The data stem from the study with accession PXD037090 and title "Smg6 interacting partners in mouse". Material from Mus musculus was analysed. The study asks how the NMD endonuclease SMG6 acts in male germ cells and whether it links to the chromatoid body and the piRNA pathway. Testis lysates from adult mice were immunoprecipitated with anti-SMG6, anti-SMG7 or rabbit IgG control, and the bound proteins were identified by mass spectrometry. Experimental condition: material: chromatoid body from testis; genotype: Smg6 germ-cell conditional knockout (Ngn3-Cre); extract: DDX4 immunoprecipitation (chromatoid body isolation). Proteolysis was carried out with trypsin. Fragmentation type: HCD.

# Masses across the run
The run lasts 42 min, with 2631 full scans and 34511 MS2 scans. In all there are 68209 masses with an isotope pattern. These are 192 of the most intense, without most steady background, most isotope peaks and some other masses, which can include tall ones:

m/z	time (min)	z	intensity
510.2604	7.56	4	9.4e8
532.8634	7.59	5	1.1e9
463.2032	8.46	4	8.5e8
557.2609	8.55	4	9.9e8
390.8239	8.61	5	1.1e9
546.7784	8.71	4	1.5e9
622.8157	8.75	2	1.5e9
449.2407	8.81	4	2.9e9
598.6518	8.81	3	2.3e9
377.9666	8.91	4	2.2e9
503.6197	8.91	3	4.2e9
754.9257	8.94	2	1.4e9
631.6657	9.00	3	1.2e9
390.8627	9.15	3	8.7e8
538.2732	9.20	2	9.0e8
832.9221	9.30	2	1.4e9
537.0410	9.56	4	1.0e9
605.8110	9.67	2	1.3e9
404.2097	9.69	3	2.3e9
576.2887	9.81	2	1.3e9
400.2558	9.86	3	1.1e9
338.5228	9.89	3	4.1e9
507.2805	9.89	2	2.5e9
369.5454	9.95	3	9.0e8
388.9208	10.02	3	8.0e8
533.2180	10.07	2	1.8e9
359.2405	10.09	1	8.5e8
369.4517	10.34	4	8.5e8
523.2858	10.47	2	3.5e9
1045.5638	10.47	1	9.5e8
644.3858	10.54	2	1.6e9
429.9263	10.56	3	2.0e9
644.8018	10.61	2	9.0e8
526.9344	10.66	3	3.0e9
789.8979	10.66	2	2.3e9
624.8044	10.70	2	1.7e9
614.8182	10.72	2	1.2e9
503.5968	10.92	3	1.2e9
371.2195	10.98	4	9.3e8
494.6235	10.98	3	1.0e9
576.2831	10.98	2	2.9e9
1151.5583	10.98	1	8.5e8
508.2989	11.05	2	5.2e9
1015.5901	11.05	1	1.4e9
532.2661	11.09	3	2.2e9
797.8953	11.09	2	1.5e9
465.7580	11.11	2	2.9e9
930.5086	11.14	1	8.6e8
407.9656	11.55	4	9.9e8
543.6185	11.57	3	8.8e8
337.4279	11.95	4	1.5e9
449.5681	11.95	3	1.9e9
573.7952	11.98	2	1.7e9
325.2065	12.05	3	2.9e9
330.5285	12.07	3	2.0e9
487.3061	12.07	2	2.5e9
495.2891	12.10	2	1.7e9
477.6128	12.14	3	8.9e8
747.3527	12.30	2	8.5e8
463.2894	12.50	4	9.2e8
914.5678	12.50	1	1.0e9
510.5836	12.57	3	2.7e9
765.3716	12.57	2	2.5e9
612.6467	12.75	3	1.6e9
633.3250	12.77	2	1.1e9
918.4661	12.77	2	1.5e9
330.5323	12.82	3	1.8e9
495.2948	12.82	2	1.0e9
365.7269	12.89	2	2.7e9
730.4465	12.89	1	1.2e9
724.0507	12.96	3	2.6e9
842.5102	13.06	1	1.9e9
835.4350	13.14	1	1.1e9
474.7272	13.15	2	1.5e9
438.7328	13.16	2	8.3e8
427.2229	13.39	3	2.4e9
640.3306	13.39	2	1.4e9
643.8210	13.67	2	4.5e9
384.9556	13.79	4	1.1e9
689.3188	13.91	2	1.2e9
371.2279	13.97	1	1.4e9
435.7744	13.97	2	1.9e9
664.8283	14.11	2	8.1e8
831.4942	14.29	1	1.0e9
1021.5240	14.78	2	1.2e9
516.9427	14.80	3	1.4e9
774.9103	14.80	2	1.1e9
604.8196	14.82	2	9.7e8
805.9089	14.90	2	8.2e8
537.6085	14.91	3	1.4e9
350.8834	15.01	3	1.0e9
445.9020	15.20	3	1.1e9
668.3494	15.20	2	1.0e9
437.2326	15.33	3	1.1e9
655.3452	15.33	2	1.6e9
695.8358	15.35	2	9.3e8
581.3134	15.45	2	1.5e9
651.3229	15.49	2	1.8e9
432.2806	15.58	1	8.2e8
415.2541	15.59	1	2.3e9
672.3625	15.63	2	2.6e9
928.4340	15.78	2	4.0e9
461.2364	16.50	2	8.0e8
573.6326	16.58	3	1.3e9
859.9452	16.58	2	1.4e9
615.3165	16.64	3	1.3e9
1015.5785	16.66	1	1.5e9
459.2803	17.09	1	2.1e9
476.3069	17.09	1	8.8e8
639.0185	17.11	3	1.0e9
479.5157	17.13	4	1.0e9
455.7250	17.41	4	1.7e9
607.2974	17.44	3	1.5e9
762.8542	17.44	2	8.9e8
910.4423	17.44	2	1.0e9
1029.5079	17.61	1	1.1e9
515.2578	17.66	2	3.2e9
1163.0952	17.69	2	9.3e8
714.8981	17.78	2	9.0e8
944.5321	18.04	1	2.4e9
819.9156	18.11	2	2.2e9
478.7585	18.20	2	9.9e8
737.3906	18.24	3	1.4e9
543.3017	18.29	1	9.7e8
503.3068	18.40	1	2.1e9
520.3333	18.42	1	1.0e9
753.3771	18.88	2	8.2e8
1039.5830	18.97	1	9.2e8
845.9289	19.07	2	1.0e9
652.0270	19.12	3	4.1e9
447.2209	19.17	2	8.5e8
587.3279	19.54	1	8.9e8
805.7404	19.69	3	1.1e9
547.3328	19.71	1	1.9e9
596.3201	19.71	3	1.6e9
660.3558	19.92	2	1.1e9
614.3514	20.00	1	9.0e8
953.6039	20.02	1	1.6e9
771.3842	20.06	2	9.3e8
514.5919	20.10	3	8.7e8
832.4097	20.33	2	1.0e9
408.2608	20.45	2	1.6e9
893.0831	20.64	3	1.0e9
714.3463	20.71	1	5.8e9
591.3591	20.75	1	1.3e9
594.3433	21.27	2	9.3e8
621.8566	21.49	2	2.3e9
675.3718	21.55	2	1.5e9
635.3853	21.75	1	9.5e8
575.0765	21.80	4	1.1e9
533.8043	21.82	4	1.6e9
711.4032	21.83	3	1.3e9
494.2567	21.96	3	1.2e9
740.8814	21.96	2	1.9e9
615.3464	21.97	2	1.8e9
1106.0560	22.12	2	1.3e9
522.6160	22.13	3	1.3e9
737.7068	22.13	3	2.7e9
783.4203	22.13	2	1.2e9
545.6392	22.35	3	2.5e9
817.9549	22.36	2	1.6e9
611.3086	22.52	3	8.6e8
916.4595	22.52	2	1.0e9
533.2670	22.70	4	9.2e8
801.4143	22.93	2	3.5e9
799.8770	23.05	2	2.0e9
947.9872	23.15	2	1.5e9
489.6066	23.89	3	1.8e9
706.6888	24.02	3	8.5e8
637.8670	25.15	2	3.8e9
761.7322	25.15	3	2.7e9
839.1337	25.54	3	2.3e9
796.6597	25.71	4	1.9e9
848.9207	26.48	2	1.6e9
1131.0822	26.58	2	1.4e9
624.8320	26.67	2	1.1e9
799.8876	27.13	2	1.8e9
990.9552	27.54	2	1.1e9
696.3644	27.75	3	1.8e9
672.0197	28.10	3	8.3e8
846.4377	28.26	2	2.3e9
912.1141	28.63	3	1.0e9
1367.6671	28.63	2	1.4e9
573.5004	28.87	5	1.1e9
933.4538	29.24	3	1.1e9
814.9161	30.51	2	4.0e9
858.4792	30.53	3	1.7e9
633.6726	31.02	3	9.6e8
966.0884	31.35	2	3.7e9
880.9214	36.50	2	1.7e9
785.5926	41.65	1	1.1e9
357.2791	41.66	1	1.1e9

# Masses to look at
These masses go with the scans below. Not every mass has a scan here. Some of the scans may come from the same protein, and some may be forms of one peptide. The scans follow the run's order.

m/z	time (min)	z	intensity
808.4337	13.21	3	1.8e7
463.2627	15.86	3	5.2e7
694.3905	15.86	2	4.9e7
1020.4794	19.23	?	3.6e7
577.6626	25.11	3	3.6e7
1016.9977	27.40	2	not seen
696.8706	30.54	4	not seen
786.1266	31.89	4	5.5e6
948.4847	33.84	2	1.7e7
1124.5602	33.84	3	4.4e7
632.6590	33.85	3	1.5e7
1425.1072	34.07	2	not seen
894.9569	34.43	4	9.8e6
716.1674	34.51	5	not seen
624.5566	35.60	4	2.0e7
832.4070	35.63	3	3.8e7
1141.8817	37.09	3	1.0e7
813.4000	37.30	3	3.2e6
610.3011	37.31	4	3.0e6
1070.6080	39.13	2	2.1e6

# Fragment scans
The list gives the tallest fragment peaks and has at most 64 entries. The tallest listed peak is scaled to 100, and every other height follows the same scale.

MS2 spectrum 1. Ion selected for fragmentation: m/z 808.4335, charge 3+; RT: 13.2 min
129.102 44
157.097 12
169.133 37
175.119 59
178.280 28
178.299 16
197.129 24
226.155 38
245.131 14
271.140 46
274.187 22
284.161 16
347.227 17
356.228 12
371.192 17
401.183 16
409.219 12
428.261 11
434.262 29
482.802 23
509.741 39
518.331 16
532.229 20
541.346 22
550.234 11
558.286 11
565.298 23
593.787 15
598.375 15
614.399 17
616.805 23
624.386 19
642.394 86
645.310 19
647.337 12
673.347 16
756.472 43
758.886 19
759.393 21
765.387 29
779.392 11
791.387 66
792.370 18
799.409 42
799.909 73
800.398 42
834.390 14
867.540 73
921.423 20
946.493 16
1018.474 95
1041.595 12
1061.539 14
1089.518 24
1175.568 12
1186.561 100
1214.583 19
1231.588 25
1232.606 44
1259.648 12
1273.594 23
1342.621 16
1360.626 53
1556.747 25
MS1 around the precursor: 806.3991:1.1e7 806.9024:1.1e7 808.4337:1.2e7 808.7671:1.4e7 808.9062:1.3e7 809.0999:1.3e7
Best hit: RASILTPKPVSSPAPSSNGQLC[Carbamidomethyl]R
Confidence: 99%
Annotation: 175.12 -> y1; 284.16 -> internal PVS; 371.19 -> internal PVSS; 428.26 -> b4; 482.80 -> b9^2+; 509.74 -> y9^2+; 541.35 -> b5; 558.29 -> y4-H2O; 593.79 -> y11^2+; 614.40 -> a6; 624.39 -> b6-H2O; 642.39 -> b6; 834.39 -> y7; 867.54 -> b8; 921.42 -> y8; 1018.47 -> y9; 1089.52 -> y10; 1186.56 -> y11; 1273.59 -> y12; 1342.62 -> y13-H2O; 1360.63 -> y13; 1556.75 -> y15

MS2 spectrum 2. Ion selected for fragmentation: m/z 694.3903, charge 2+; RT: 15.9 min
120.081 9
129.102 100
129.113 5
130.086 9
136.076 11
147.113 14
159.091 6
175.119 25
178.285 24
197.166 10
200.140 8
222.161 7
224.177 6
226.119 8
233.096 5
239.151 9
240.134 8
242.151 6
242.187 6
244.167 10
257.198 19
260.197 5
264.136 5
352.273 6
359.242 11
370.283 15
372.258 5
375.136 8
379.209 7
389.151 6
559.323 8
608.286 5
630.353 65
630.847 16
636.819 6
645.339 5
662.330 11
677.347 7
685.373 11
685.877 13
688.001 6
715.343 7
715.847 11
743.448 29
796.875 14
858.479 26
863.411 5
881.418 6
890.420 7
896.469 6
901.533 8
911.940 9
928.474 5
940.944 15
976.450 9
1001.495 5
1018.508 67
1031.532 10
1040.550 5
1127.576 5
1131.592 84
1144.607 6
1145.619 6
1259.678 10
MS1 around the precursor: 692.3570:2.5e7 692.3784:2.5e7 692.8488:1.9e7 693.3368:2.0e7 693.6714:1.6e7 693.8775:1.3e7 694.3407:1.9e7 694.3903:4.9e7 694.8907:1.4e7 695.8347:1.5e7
Best hit: KKIC[Carbamidomethyl]DIAAELAR
Confidence: 99%
Annotation: 129.11 -> imm(R); 175.12 -> y1; 242.19 -> internal KI; 257.20 -> b2; 352.27 -> b3-H2O; 359.24 -> y3; 370.28 -> b3; 389.15 -> internal IC[Carbamidomethyl]D; 559.32 -> y5; 630.35 -> y6; 645.34 -> b5; 685.88 -> p-NH3^2+; 743.45 -> y7; 858.48 -> y8; 1001.50 -> y9-NH3; 1018.51 -> y9; 1131.59 -> y10; 1259.68 -> y11

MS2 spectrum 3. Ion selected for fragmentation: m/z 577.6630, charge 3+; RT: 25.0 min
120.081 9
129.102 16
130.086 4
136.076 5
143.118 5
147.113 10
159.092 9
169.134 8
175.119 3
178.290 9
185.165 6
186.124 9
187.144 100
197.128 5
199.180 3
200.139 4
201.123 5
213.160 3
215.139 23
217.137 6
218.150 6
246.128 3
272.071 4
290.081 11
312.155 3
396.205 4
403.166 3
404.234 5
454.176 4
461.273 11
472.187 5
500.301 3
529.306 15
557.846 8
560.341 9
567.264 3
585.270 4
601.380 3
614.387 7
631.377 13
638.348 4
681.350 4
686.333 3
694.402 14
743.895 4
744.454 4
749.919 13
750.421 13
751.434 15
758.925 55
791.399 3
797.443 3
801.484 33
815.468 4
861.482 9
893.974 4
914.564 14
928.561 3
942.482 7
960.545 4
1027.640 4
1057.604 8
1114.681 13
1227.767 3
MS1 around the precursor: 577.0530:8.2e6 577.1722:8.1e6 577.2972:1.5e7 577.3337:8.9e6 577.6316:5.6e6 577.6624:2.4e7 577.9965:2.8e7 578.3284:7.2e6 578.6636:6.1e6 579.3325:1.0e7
Best hit: TIEC[Carbamidomethyl]ISLIGLAVGKEK
Confidence: 99%
Annotation: 129.10 -> y1-H2O; 130.09 -> y1-NH3; 147.11 -> y1; 186.12 -> internal GK; 187.14 -> a2; 197.13 -> b2-H2O; 201.12 -> internal IS; 215.14 -> b2; 272.07 -> internal EC[Carbamidomethyl]-H2O; 290.08 -> internal EC[Carbamidomethyl]; 403.17 -> internal IEC[Carbamidomethyl]; 461.27 -> y4; 557.85 -> y11^2+; 560.34 -> y5; 614.39 -> y12^2+; 631.38 -> y6; 694.40 -> y13^2+; 744.45 -> y7; 749.92 -> y14-H2O^2+; 750.42 -> y14-H2O^2+ M+1; 758.93 -> y14^2+; 801.48 -> y8; 815.47 -> y15^2+; 914.56 -> y9; 1027.64 -> y10; 1114.68 -> y11; 1227.77 -> y12

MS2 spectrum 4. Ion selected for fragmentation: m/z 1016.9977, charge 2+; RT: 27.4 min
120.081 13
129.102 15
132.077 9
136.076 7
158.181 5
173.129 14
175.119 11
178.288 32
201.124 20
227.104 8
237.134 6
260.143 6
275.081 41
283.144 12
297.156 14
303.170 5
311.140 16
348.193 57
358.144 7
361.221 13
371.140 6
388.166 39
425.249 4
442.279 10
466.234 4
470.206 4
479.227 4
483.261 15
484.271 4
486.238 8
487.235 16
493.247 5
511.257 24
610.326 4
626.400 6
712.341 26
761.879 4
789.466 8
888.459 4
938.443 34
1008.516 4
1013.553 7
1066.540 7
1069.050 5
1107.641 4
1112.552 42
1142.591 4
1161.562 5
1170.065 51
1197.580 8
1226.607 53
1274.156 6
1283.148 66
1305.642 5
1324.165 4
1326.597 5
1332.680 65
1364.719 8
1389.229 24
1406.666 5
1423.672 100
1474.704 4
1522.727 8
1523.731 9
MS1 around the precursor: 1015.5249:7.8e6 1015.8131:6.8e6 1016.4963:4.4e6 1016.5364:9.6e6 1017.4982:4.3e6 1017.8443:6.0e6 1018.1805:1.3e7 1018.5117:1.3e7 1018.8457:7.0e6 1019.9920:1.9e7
Best hit: SIFYVPEMKPSMFDVSR
Confidence: 99%
Annotation: 120.08 -> imm(F); 136.08 -> imm(Y); 173.13 -> a2; 175.12 -> y1; 201.12 -> b2; 348.19 -> b3; 358.14 -> internal PEM; 361.22 -> y3; 483.26 -> a4; 486.24 -> internal PEMK; 493.25 -> b4-H2O; 511.26 -> b4; 610.33 -> b5; 712.34 -> y12^2+; 761.88 -> y13^2+; 938.44 -> y8; 1066.54 -> y9; 1197.58 -> y10; 1423.67 -> y12
Another precursor seems to contribute: NC[Carbamidomethyl]IVLIDSTPYRQWYESHYALPLGR (3+), giving 275.08 -> b2; 388.17 -> b3; 442.28 -> y4; 487.24 -> b4; 626.40 -> y6; 789.47 -> y7; 1013.55 -> y9; 1142.59 -> y10

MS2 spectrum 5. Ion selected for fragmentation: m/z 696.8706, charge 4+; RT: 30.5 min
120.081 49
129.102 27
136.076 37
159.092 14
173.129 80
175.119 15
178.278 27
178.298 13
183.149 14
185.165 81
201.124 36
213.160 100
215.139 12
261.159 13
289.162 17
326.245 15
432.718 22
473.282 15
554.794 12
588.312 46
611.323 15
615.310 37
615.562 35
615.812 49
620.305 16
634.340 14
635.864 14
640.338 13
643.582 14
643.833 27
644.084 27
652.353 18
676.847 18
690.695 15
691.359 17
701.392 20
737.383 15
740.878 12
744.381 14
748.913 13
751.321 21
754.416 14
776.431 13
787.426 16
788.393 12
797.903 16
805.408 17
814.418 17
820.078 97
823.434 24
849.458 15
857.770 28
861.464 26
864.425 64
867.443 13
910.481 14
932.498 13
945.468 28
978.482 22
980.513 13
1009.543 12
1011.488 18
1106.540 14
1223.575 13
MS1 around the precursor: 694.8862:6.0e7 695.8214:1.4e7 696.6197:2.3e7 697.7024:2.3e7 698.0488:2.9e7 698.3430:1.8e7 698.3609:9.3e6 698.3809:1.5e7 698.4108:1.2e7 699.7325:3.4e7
Best hit: LVLPMIKEHIMQMLQNPDWKYR picked at isotope +1
Confidence: 90%
Annotation: 136.08 -> imm(Y); 159.09 -> imm(W); 175.12 -> y1; 185.17 -> a2; 213.16 -> b2; 326.25 -> b3; 432.72 -> y6^2+; 615.31 -> y19^4+; 615.56 -> y19^4+ M+1; 615.81 -> y19^4+ M+2; 643.58 -> y20^4+; 643.83 -> y20^4+ M+1; 644.08 -> y20^4+ M+2; 652.35 -> y4; 820.08 -> y19^3+; 857.77 -> y20^3+; 864.43 -> y6; 978.48 -> y7; 1106.54 -> y8

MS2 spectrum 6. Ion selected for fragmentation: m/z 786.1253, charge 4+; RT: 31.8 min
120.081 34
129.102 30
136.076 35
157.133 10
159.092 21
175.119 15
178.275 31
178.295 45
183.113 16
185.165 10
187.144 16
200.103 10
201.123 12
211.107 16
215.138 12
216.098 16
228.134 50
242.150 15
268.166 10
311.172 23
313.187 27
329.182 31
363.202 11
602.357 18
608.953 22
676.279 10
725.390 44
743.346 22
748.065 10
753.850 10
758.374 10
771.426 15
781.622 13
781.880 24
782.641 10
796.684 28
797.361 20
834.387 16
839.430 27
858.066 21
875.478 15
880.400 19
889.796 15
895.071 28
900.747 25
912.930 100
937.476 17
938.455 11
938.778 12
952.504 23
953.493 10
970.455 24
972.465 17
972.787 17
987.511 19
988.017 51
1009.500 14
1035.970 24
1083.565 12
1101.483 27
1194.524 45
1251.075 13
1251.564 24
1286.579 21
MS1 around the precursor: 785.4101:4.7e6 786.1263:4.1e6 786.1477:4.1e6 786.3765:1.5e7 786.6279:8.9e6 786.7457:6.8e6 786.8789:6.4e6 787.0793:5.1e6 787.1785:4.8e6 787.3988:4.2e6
Best hit: INTLQAIWMMDPKDISEFQHEEFYR
Confidence: 99%
Annotation: 120.08 -> imm(F); 136.08 -> imm(Y); 159.09 -> imm(W); 175.12 -> y1; 183.11 -> internal IS-H2O; 187.14 -> internal TL-CO; 200.10 -> internal QA; 201.12 -> internal IS; 211.11 -> b2-NH3; 215.14 -> internal TL; 216.10 -> internal NT; 228.13 -> b2; 242.15 -> internal LQ; 311.17 -> b3-H2O; 313.19 -> internal LQA; 329.18 -> b3; 608.95 -> y14^3+; 743.35 -> y5; 781.62 -> p-H2O^4+; 781.88 -> p-NH3^4+; 796.68 -> y18^3+; 834.39 -> y19^3+; 858.07 -> y20^3+; 880.40 -> y6; 900.75 -> y21^3+; 912.93 -> y14^2+; 938.46 -> y22^3+; 970.46 -> y15^2+; 1035.97 -> y16^2+; 1101.48 -> y17^2+; 1194.52 -> y18^2+; 1251.08 -> y19^2+; 1286.58 -> y20^2+

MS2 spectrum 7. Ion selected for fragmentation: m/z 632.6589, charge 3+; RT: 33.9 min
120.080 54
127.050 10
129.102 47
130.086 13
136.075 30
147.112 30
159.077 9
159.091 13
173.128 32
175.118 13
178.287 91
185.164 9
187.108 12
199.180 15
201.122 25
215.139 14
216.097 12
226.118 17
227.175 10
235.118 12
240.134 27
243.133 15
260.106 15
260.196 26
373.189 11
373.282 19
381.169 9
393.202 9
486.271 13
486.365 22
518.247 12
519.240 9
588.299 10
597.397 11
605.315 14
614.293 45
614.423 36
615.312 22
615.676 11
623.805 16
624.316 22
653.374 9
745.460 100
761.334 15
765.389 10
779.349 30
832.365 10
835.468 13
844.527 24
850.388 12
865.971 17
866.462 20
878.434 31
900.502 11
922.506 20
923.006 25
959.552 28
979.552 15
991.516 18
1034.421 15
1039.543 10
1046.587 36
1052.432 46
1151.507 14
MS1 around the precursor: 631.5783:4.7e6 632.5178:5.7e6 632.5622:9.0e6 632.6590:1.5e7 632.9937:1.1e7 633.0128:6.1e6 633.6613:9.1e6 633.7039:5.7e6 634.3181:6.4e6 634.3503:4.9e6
Best hit: EKFMQDASDVMQLLLK
Confidence: 99%
Annotation: 120.08 -> imm(F); 129.10 -> y1-H2O; 130.09 -> y1-NH3; 147.11 -> y1; 159.08 -> internal AS; 199.18 -> internal LL-CO; 227.18 -> internal LL; 240.13 -> b2-H2O; 260.11 -> internal MQ; 260.20 -> y2; 373.19 -> internal MQL; 373.28 -> y3; 381.17 -> b6-H2O^2+; 486.27 -> internal MQLL; 486.37 -> y4; 518.25 -> b4-H2O; 597.40 -> y5-NH3; 614.42 -> y5; 745.46 -> y6; 761.33 -> b6-H2O; 779.35 -> b6; 832.37 -> b7-H2O; 844.53 -> y7; 850.39 -> b7; 959.55 -> y8; 1034.42 -> b9-H2O; 1046.59 -> y9; 1052.43 -> b9; 1151.51 -> b10

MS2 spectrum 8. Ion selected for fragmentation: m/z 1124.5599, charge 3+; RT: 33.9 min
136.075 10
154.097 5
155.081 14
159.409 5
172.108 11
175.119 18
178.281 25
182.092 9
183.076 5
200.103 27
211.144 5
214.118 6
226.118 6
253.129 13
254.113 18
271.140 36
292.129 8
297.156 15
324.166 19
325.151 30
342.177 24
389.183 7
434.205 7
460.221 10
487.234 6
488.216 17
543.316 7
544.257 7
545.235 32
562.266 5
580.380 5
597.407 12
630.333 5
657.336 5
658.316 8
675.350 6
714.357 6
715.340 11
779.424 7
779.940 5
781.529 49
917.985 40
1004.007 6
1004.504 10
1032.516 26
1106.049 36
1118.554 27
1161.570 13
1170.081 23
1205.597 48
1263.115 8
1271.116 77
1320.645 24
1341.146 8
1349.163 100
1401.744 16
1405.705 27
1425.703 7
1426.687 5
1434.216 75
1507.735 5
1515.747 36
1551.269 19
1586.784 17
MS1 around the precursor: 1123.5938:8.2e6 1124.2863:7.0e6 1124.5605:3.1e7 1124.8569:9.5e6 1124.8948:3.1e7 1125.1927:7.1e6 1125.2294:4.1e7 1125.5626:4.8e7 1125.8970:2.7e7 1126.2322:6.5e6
Best hit: QAAAYGLGVMAQFGGDNYRPFC[Carbamidomethyl]TDALPLLVR
Confidence: 99%
Annotation: 136.08 -> imm(Y); 172.11 -> a2; 175.12 -> y1; 182.09 -> b2-H2O; 183.08 -> b2-NH3; 200.10 -> b2; 211.14 -> internal LP; 214.12 -> internal AAA; 253.13 -> b3-H2O; 254.11 -> b3-NH3; 271.14 -> b3; 292.13 -> internal AYG; 324.17 -> b4-H2O; 325.15 -> b4-NH3; 342.18 -> b4; 487.23 -> b5-H2O; 488.22 -> b5-NH3; 545.24 -> b6-NH3; 562.27 -> b6; 580.38 -> y5-NH3; 597.41 -> y5; 657.34 -> b7-H2O; 658.32 -> b7-NH3; 675.35 -> b7; 714.36 -> b8-H2O; 715.34 -> b8-NH3; 779.42 -> y13^2+; 781.53 -> y7; 917.99 -> y15^2+; 1004.01 -> y17^2+; 1004.50 -> y17^2+ M+1; 1032.52 -> y18^2+; 1106.05 -> y19^2+; 1118.55 -> p-H2O^3+; 1161.57 -> b12; 1170.08 -> y20^2+; 1205.60 -> y21^2+; 1271.12 -> y22^2+; 1320.65 -> y23^2+; 1349.16 -> y24^2+; 1401.74 -> y12; 1405.71 -> y25^2+; 1425.70 -> y26-NH3^2+; 1434.22 -> y26^2+; 1515.75 -> y27^2+; 1551.27 -> y28^2+; 1586.78 -> y29^2+

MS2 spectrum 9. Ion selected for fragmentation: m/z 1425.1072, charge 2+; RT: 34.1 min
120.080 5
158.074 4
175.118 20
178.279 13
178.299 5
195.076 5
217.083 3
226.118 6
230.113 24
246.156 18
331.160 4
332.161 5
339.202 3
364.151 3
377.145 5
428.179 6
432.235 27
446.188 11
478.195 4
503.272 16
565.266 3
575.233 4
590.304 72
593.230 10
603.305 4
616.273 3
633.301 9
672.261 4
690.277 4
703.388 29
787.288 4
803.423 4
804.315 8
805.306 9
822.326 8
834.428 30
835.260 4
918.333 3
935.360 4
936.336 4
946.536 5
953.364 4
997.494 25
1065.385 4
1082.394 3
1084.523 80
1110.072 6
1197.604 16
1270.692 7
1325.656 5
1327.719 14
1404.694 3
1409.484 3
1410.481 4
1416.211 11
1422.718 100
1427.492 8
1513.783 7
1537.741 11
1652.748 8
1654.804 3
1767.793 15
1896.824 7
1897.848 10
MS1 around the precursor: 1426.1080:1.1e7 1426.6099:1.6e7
Best hit: TQTDFNDMEDDDPQISYMISAWAR
Confidence: 99%
Annotation: 120.08 -> imm(F); 175.12 -> y1; 217.08 -> internal TD; 226.12 -> internal PQ; 230.11 -> b2; 246.16 -> y2; 331.16 -> b3; 332.16 -> internal MIS; 339.20 -> internal PQI; 364.15 -> internal TDF; 377.15 -> internal DFN; 428.18 -> b4-H2O; 432.24 -> y3; 446.19 -> b4; 478.20 -> internal TDFN; 503.27 -> y4; 590.30 -> y5; 690.28 -> b6-NH3; 703.39 -> y6; 804.32 -> b7-H2O; 805.31 -> b7-NH3; 822.33 -> b7; 834.43 -> y7; 935.36 -> b8-H2O; 936.34 -> b8-NH3; 953.36 -> b8; 997.49 -> y8; 1065.39 -> b9-NH3; 1084.52 -> y9; 1197.60 -> y10; 1325.66 -> y11; 1404.69 -> y12-H2O; 1409.48 -> b12-H2O; 1410.48 -> b12-H2O M+1; 1422.72 -> y12; 1427.49 -> b12; 1537.74 -> y13; 1767.79 -> y15; 1896.82 -> y16

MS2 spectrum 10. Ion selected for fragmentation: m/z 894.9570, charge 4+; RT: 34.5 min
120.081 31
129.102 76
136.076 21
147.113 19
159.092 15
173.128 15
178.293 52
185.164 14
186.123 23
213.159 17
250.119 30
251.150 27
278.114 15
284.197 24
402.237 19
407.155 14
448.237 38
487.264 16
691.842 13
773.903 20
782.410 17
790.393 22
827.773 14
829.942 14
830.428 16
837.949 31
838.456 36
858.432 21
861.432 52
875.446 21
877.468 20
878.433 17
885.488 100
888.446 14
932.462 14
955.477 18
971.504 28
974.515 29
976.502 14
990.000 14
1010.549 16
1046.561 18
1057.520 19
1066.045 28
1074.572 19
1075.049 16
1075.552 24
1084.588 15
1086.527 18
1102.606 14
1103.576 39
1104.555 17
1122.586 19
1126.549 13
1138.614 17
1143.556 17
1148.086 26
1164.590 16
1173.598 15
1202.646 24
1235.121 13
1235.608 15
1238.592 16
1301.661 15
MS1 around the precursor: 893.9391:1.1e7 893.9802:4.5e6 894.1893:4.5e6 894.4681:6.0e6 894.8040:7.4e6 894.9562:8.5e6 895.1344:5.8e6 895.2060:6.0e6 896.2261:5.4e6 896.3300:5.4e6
Best hit: KTVEDLDGLIQQIYRDQDLTQEIAMEHFVK picked at isotope +1
Confidence: 90%
Annotation: 120.08 -> imm(F); 129.10 -> y1-H2O; 136.08 -> imm(Y); 147.11 -> y1; 284.20 -> internal GLI; 782.41 -> b20^3+; 790.39 -> y6; 830.43 -> a8; 858.43 -> b8; 861.43 -> y7; 971.50 -> b9; 974.52 -> y8; 1057.52 -> b18-NH3^2+; 1066.05 -> b18^2+; 1084.59 -> b10; 1086.53 -> y9-NH3; 1103.58 -> y9; 1122.59 -> b19^2+; 1164.59 -> b20-NH3^2+; 1173.60 -> y19-H2O^2+; 1301.66 -> b22^2+

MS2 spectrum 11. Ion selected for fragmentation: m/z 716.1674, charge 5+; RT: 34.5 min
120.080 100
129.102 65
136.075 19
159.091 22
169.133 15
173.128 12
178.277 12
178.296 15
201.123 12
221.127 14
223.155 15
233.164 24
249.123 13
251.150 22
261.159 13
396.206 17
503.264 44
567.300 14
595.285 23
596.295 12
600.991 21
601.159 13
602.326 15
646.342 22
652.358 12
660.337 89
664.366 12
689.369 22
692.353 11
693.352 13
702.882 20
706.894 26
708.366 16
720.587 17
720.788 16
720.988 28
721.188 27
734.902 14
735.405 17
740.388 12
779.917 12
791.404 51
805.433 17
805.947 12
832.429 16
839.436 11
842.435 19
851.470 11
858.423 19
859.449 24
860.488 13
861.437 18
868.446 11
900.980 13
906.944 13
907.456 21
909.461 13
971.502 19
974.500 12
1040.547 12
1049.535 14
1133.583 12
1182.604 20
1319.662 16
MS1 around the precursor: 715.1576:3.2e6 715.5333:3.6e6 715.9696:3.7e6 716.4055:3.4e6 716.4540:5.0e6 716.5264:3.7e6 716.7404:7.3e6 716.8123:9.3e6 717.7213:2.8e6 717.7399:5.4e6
Best hit: KTVEDLDGLIQQIYRDQDLTQEIAMEHFVK picked at isotope +1
Confidence: 60%
Annotation: 120.08 -> imm(F); 129.10 -> y1-H2O; 136.08 -> imm(Y); 858.42 -> b8; 861.44 -> y7; 971.50 -> b9; 974.50 -> y8; 1182.60 -> y19^2+

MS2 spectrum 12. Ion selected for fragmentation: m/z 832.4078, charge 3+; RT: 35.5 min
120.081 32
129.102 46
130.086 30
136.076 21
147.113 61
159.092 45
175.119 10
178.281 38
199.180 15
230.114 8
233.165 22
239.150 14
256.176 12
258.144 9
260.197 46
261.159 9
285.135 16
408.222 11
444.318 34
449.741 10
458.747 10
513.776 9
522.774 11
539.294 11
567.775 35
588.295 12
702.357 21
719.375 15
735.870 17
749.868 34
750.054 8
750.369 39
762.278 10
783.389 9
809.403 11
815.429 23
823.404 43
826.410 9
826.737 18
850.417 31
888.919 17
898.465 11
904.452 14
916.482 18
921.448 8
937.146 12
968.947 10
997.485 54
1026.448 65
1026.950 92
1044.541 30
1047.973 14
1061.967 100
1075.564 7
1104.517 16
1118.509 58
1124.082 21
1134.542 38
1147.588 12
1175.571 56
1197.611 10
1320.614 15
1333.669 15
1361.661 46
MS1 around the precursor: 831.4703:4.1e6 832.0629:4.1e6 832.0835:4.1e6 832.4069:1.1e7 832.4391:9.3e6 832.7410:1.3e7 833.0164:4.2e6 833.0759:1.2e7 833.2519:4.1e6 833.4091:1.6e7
Best hit: VRGPEYLTQMWHFMC[Carbamidomethyl]DALIK
Confidence: 99%
Annotation: 120.08 -> b2-NH3^2+; 129.10 -> y1-H2O; 130.09 -> y1-NH3; 136.08 -> imm(Y); 147.11 -> y1; 159.09 -> imm(W); 230.11 -> internal TQ; 239.15 -> b2-NH3; 256.18 -> b2; 260.20 -> y2; 285.14 -> internal HF; 408.22 -> b7^2+; 444.32 -> y4; 449.74 -> b8-H2O^2+; 458.75 -> b8^2+; 513.78 -> b9-H2O^2+; 522.77 -> b9^2+; 539.29 -> b5; 567.78 -> y9^2+; 588.30 -> b10^2+; 702.36 -> b6; 719.38 -> y6; 749.87 -> b12^2+; 750.37 -> b12^2+ M+1; 815.43 -> b7; 823.40 -> b13^2+; 826.41 -> p-H2O^3+; 826.74 -> p-NH3^3+; 850.42 -> y7; 888.92 -> b14^2+; 898.47 -> b8-H2O; 916.48 -> b8; 968.95 -> b15^2+; 997.49 -> y8; 1026.45 -> b16^2+; 1026.95 -> b16^2+ M+1; 1044.54 -> b9; 1061.97 -> b17^2+; 1118.51 -> b18^2+; 1134.54 -> y9; 1147.59 -> a10; 1175.57 -> b10; 1320.61 -> y10; 1333.67 -> a11; 1361.66 -> b11

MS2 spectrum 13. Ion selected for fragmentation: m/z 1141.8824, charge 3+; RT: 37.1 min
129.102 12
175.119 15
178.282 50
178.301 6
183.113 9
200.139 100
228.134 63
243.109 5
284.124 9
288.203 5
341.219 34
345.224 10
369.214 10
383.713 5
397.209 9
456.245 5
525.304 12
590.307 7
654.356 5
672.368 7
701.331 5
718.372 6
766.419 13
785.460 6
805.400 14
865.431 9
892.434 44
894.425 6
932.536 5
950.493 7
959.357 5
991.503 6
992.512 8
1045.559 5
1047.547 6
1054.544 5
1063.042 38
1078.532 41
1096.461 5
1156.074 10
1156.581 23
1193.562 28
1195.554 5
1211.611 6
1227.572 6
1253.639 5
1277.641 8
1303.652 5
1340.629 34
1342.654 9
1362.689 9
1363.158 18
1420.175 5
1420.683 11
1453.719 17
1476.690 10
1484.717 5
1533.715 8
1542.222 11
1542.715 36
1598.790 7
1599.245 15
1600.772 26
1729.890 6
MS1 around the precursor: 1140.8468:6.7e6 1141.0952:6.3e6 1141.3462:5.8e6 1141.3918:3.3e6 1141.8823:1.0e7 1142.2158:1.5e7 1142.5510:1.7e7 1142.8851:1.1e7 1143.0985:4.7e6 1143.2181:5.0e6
Best hit: NLIDEDGNNQWPEGLKFLFDSVSSQNMGLR
Confidence: 99%
Annotation: 175.12 -> y1; 200.14 -> a2; 228.13 -> b2; 243.11 -> internal NQ; 284.12 -> internal PEG; 288.20 -> y2; 341.22 -> b3; 345.22 -> y3; 397.21 -> internal PEGL; 456.25 -> b4; 525.30 -> internal PEGLK; 590.31 -> y5; 672.37 -> internal PEGLKF; 701.33 -> y6-NH3; 718.37 -> y6; 805.40 -> y7; 892.43 -> y8; 991.50 -> y9; 1054.54 -> y19-NH3^2+; 1063.04 -> y19^2+; 1078.53 -> y10; 1096.46 -> b10-NH3; 1156.07 -> y20^2+; 1156.58 -> y20^2+ M+1; 1193.56 -> y11; 1211.61 -> y21-NH3^2+; 1340.63 -> y12; 1420.18 -> y25^2+; 1420.68 -> y25^2+ M+1; 1453.72 -> y13; 1484.72 -> y26^2+; 1533.72 -> y27-NH3^2+; 1542.22 -> y27^2+; 1542.72 -> y27^2+ M+1; 1600.77 -> y14

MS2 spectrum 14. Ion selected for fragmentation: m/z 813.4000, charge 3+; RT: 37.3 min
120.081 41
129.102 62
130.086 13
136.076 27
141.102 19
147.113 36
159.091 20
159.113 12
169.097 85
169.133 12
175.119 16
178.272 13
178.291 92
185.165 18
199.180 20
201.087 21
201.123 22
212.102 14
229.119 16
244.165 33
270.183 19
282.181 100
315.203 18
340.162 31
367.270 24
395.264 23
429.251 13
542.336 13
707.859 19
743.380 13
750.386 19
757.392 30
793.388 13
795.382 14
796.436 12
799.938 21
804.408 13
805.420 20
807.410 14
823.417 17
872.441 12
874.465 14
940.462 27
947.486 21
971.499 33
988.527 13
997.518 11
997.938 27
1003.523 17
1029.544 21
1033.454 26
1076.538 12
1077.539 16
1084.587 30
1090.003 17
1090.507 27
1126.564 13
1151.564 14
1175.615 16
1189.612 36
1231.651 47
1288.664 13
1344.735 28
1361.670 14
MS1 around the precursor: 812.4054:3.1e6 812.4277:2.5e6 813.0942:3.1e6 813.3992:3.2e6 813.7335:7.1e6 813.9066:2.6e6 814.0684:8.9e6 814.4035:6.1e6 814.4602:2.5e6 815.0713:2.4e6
Relative to scan 12, this peptide measures about 57.02 Da lighter. Recurring here: that scan's b11 and y1. Shifted by that mass, divided by the ion's charge: scan 12's b16^2+ to 997.94, b17^2+ to 1033.45, b18^2+ to 1090.00, y7 to 793.39, y8 to 940.46.
Best hit: VRGPEYLTQMWHFMCDALIK
Confidence: 85%
Annotation: 120.08 -> b2-NH3^2+; 129.10 -> y1-H2O; 130.09 -> y1-NH3; 136.08 -> imm(Y); 147.11 -> y1; 159.09 -> imm(W); 793.39 -> y7; 807.41 -> p-H2O^3+; 940.46 -> y8; 997.94 -> b16^2+; 1033.45 -> b17^2+; 1077.54 -> y9; 1090.00 -> b18^2+; 1090.51 -> b18^2+ M+1; 1361.67 -> b11

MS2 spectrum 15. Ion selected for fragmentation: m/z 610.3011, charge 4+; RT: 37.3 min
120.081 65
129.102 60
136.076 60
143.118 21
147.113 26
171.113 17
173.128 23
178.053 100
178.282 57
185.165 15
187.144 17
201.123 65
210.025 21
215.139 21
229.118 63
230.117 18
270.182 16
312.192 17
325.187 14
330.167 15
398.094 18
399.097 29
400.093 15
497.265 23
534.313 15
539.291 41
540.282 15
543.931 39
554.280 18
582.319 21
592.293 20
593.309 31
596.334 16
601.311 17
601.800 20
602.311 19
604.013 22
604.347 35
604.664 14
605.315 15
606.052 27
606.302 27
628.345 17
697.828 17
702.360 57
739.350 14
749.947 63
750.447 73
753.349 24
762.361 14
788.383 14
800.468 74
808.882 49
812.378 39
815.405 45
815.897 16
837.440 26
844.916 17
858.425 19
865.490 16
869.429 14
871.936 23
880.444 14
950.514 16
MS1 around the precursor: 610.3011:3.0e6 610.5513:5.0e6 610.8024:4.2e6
Against scan 12, this peptide measures about 57.03 Da lighter. Recurring here: that scan's b5, b6 and y1.
Best hit: VRGPEYLTQMWHFMCDALIK
Confidence: 65%
Annotation: 120.08 -> b2-NH3^2+; 129.10 -> y1-H2O; 136.08 -> imm(Y); 147.11 -> y1; 187.14 -> y3^2+; 539.29 -> b5; 606.05 -> p-NH3^4+; 606.30 -> p-NH3^4+ M+1; 697.83 -> y11^2+; 702.36 -> b6; 753.35 -> y12-NH3^2+; 812.38 -> y13^2+

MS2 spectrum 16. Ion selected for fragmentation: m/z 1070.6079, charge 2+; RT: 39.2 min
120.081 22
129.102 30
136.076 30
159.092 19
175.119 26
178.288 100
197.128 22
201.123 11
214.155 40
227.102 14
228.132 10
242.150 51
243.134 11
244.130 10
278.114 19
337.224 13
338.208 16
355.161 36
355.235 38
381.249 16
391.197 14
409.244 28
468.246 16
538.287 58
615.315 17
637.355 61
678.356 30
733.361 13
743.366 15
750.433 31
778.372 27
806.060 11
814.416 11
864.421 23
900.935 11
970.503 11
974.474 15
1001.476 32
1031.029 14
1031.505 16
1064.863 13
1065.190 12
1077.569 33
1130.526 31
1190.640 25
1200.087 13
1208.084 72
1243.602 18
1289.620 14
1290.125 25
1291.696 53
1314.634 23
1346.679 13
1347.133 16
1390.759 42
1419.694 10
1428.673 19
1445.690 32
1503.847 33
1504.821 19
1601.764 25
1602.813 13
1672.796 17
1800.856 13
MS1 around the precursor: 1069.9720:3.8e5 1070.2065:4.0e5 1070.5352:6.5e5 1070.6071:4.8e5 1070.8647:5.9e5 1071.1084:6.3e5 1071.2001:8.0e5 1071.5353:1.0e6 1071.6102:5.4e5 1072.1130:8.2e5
Best hit: [Gln->pyro-Glu]-QLALEVIVTLSETAAAMLRK
Confidence: 90%
Annotation: 129.10 -> y1-H2O; 197.13 -> a2; 244.13 -> internal TAA; 381.25 -> a4; 409.24 -> b4; 538.29 -> b5; 637.36 -> b6; 750.43 -> b7; 1077.57 -> y10; 1190.64 -> y11; 1291.70 -> y12; 1390.76 -> y13; 1503.85 -> y14; 1504.82 -> b15-H2O

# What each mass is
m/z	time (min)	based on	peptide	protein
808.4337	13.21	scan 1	RASILTPKPVSSPAPSSNGQLC[Carbamidomethyl]R	Zc3h14
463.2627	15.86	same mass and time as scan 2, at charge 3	KKIC[Carbamidomethyl]DIAAELAR	Ipo5
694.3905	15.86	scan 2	KKIC[Carbamidomethyl]DIAAELAR	Ipo5
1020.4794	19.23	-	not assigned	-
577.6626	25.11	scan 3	TIEC[Carbamidomethyl]ISLIGLAVGKEK	Ipo5
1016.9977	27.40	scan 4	SIFYVPEMKPSMFDVSR	Trap1
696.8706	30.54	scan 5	LVLPMIKEHIMQMLQNPDWKYR picked at isotope +1	Ipo5
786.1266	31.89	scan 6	INTLQAIWMMDPKDISEFQHEEFYR	Trap1
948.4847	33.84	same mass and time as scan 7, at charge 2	EKFMQDASDVMQLLLK	Ipo5
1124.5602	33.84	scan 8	QAAAYGLGVMAQFGGDNYRPFC[Carbamidomethyl]TDALPLLVR	Ipo5
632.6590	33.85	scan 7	EKFMQDASDVMQLLLK	Ipo5
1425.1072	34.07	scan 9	TQTDFNDMEDDDPQISYMISAWAR	Ipo5
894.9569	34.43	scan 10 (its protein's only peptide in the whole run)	KTVEDLDGLIQQIYRDQDLTQEIAMEHFVK picked at isotope +1	Akap8l (rests on one peptide)
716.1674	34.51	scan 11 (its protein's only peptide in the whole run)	KTVEDLDGLIQQIYRDQDLTQEIAMEHFVK picked at isotope +1 (uncertain)	Akap8l, if the peptide is right (rests on one peptide)
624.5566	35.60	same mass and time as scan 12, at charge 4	VRGPEYLTQMWHFMC[Carbamidomethyl]DALIK	Ipo5
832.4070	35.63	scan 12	VRGPEYLTQMWHFMC[Carbamidomethyl]DALIK	Ipo5
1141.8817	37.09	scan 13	NLIDEDGNNQWPEGLKFLFDSVSSQNMGLR	Ipo5
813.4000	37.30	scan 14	VRGPEYLTQMWHFMCDALIK	Ipo5
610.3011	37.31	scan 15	VRGPEYLTQMWHFMCDALIK (uncertain)	Ipo5, if the peptide is right
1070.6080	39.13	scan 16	[Gln->pyro-Glu]-QLALEVIVTLSETAAAMLRK	Ipo5

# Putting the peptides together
- Scans 2, 3, 5, 7, 8, 9, 12, 13, 14 and 16: 9 peptides of Importin-5 (Ipo5, Q8BKC5). These scans cover residues 107-148, 277-296, 354-375, 557-610, 736-755 and 923-953 of its 1097 residues. Scan 15 may belong here too.
- Scans 4 and 6: 2 peptides of Heat shock protein 75 kDa, mitochondrial (Trap1, Q9CQN1). These scans cover residues 294-318 and 343-359 of its 706 residues.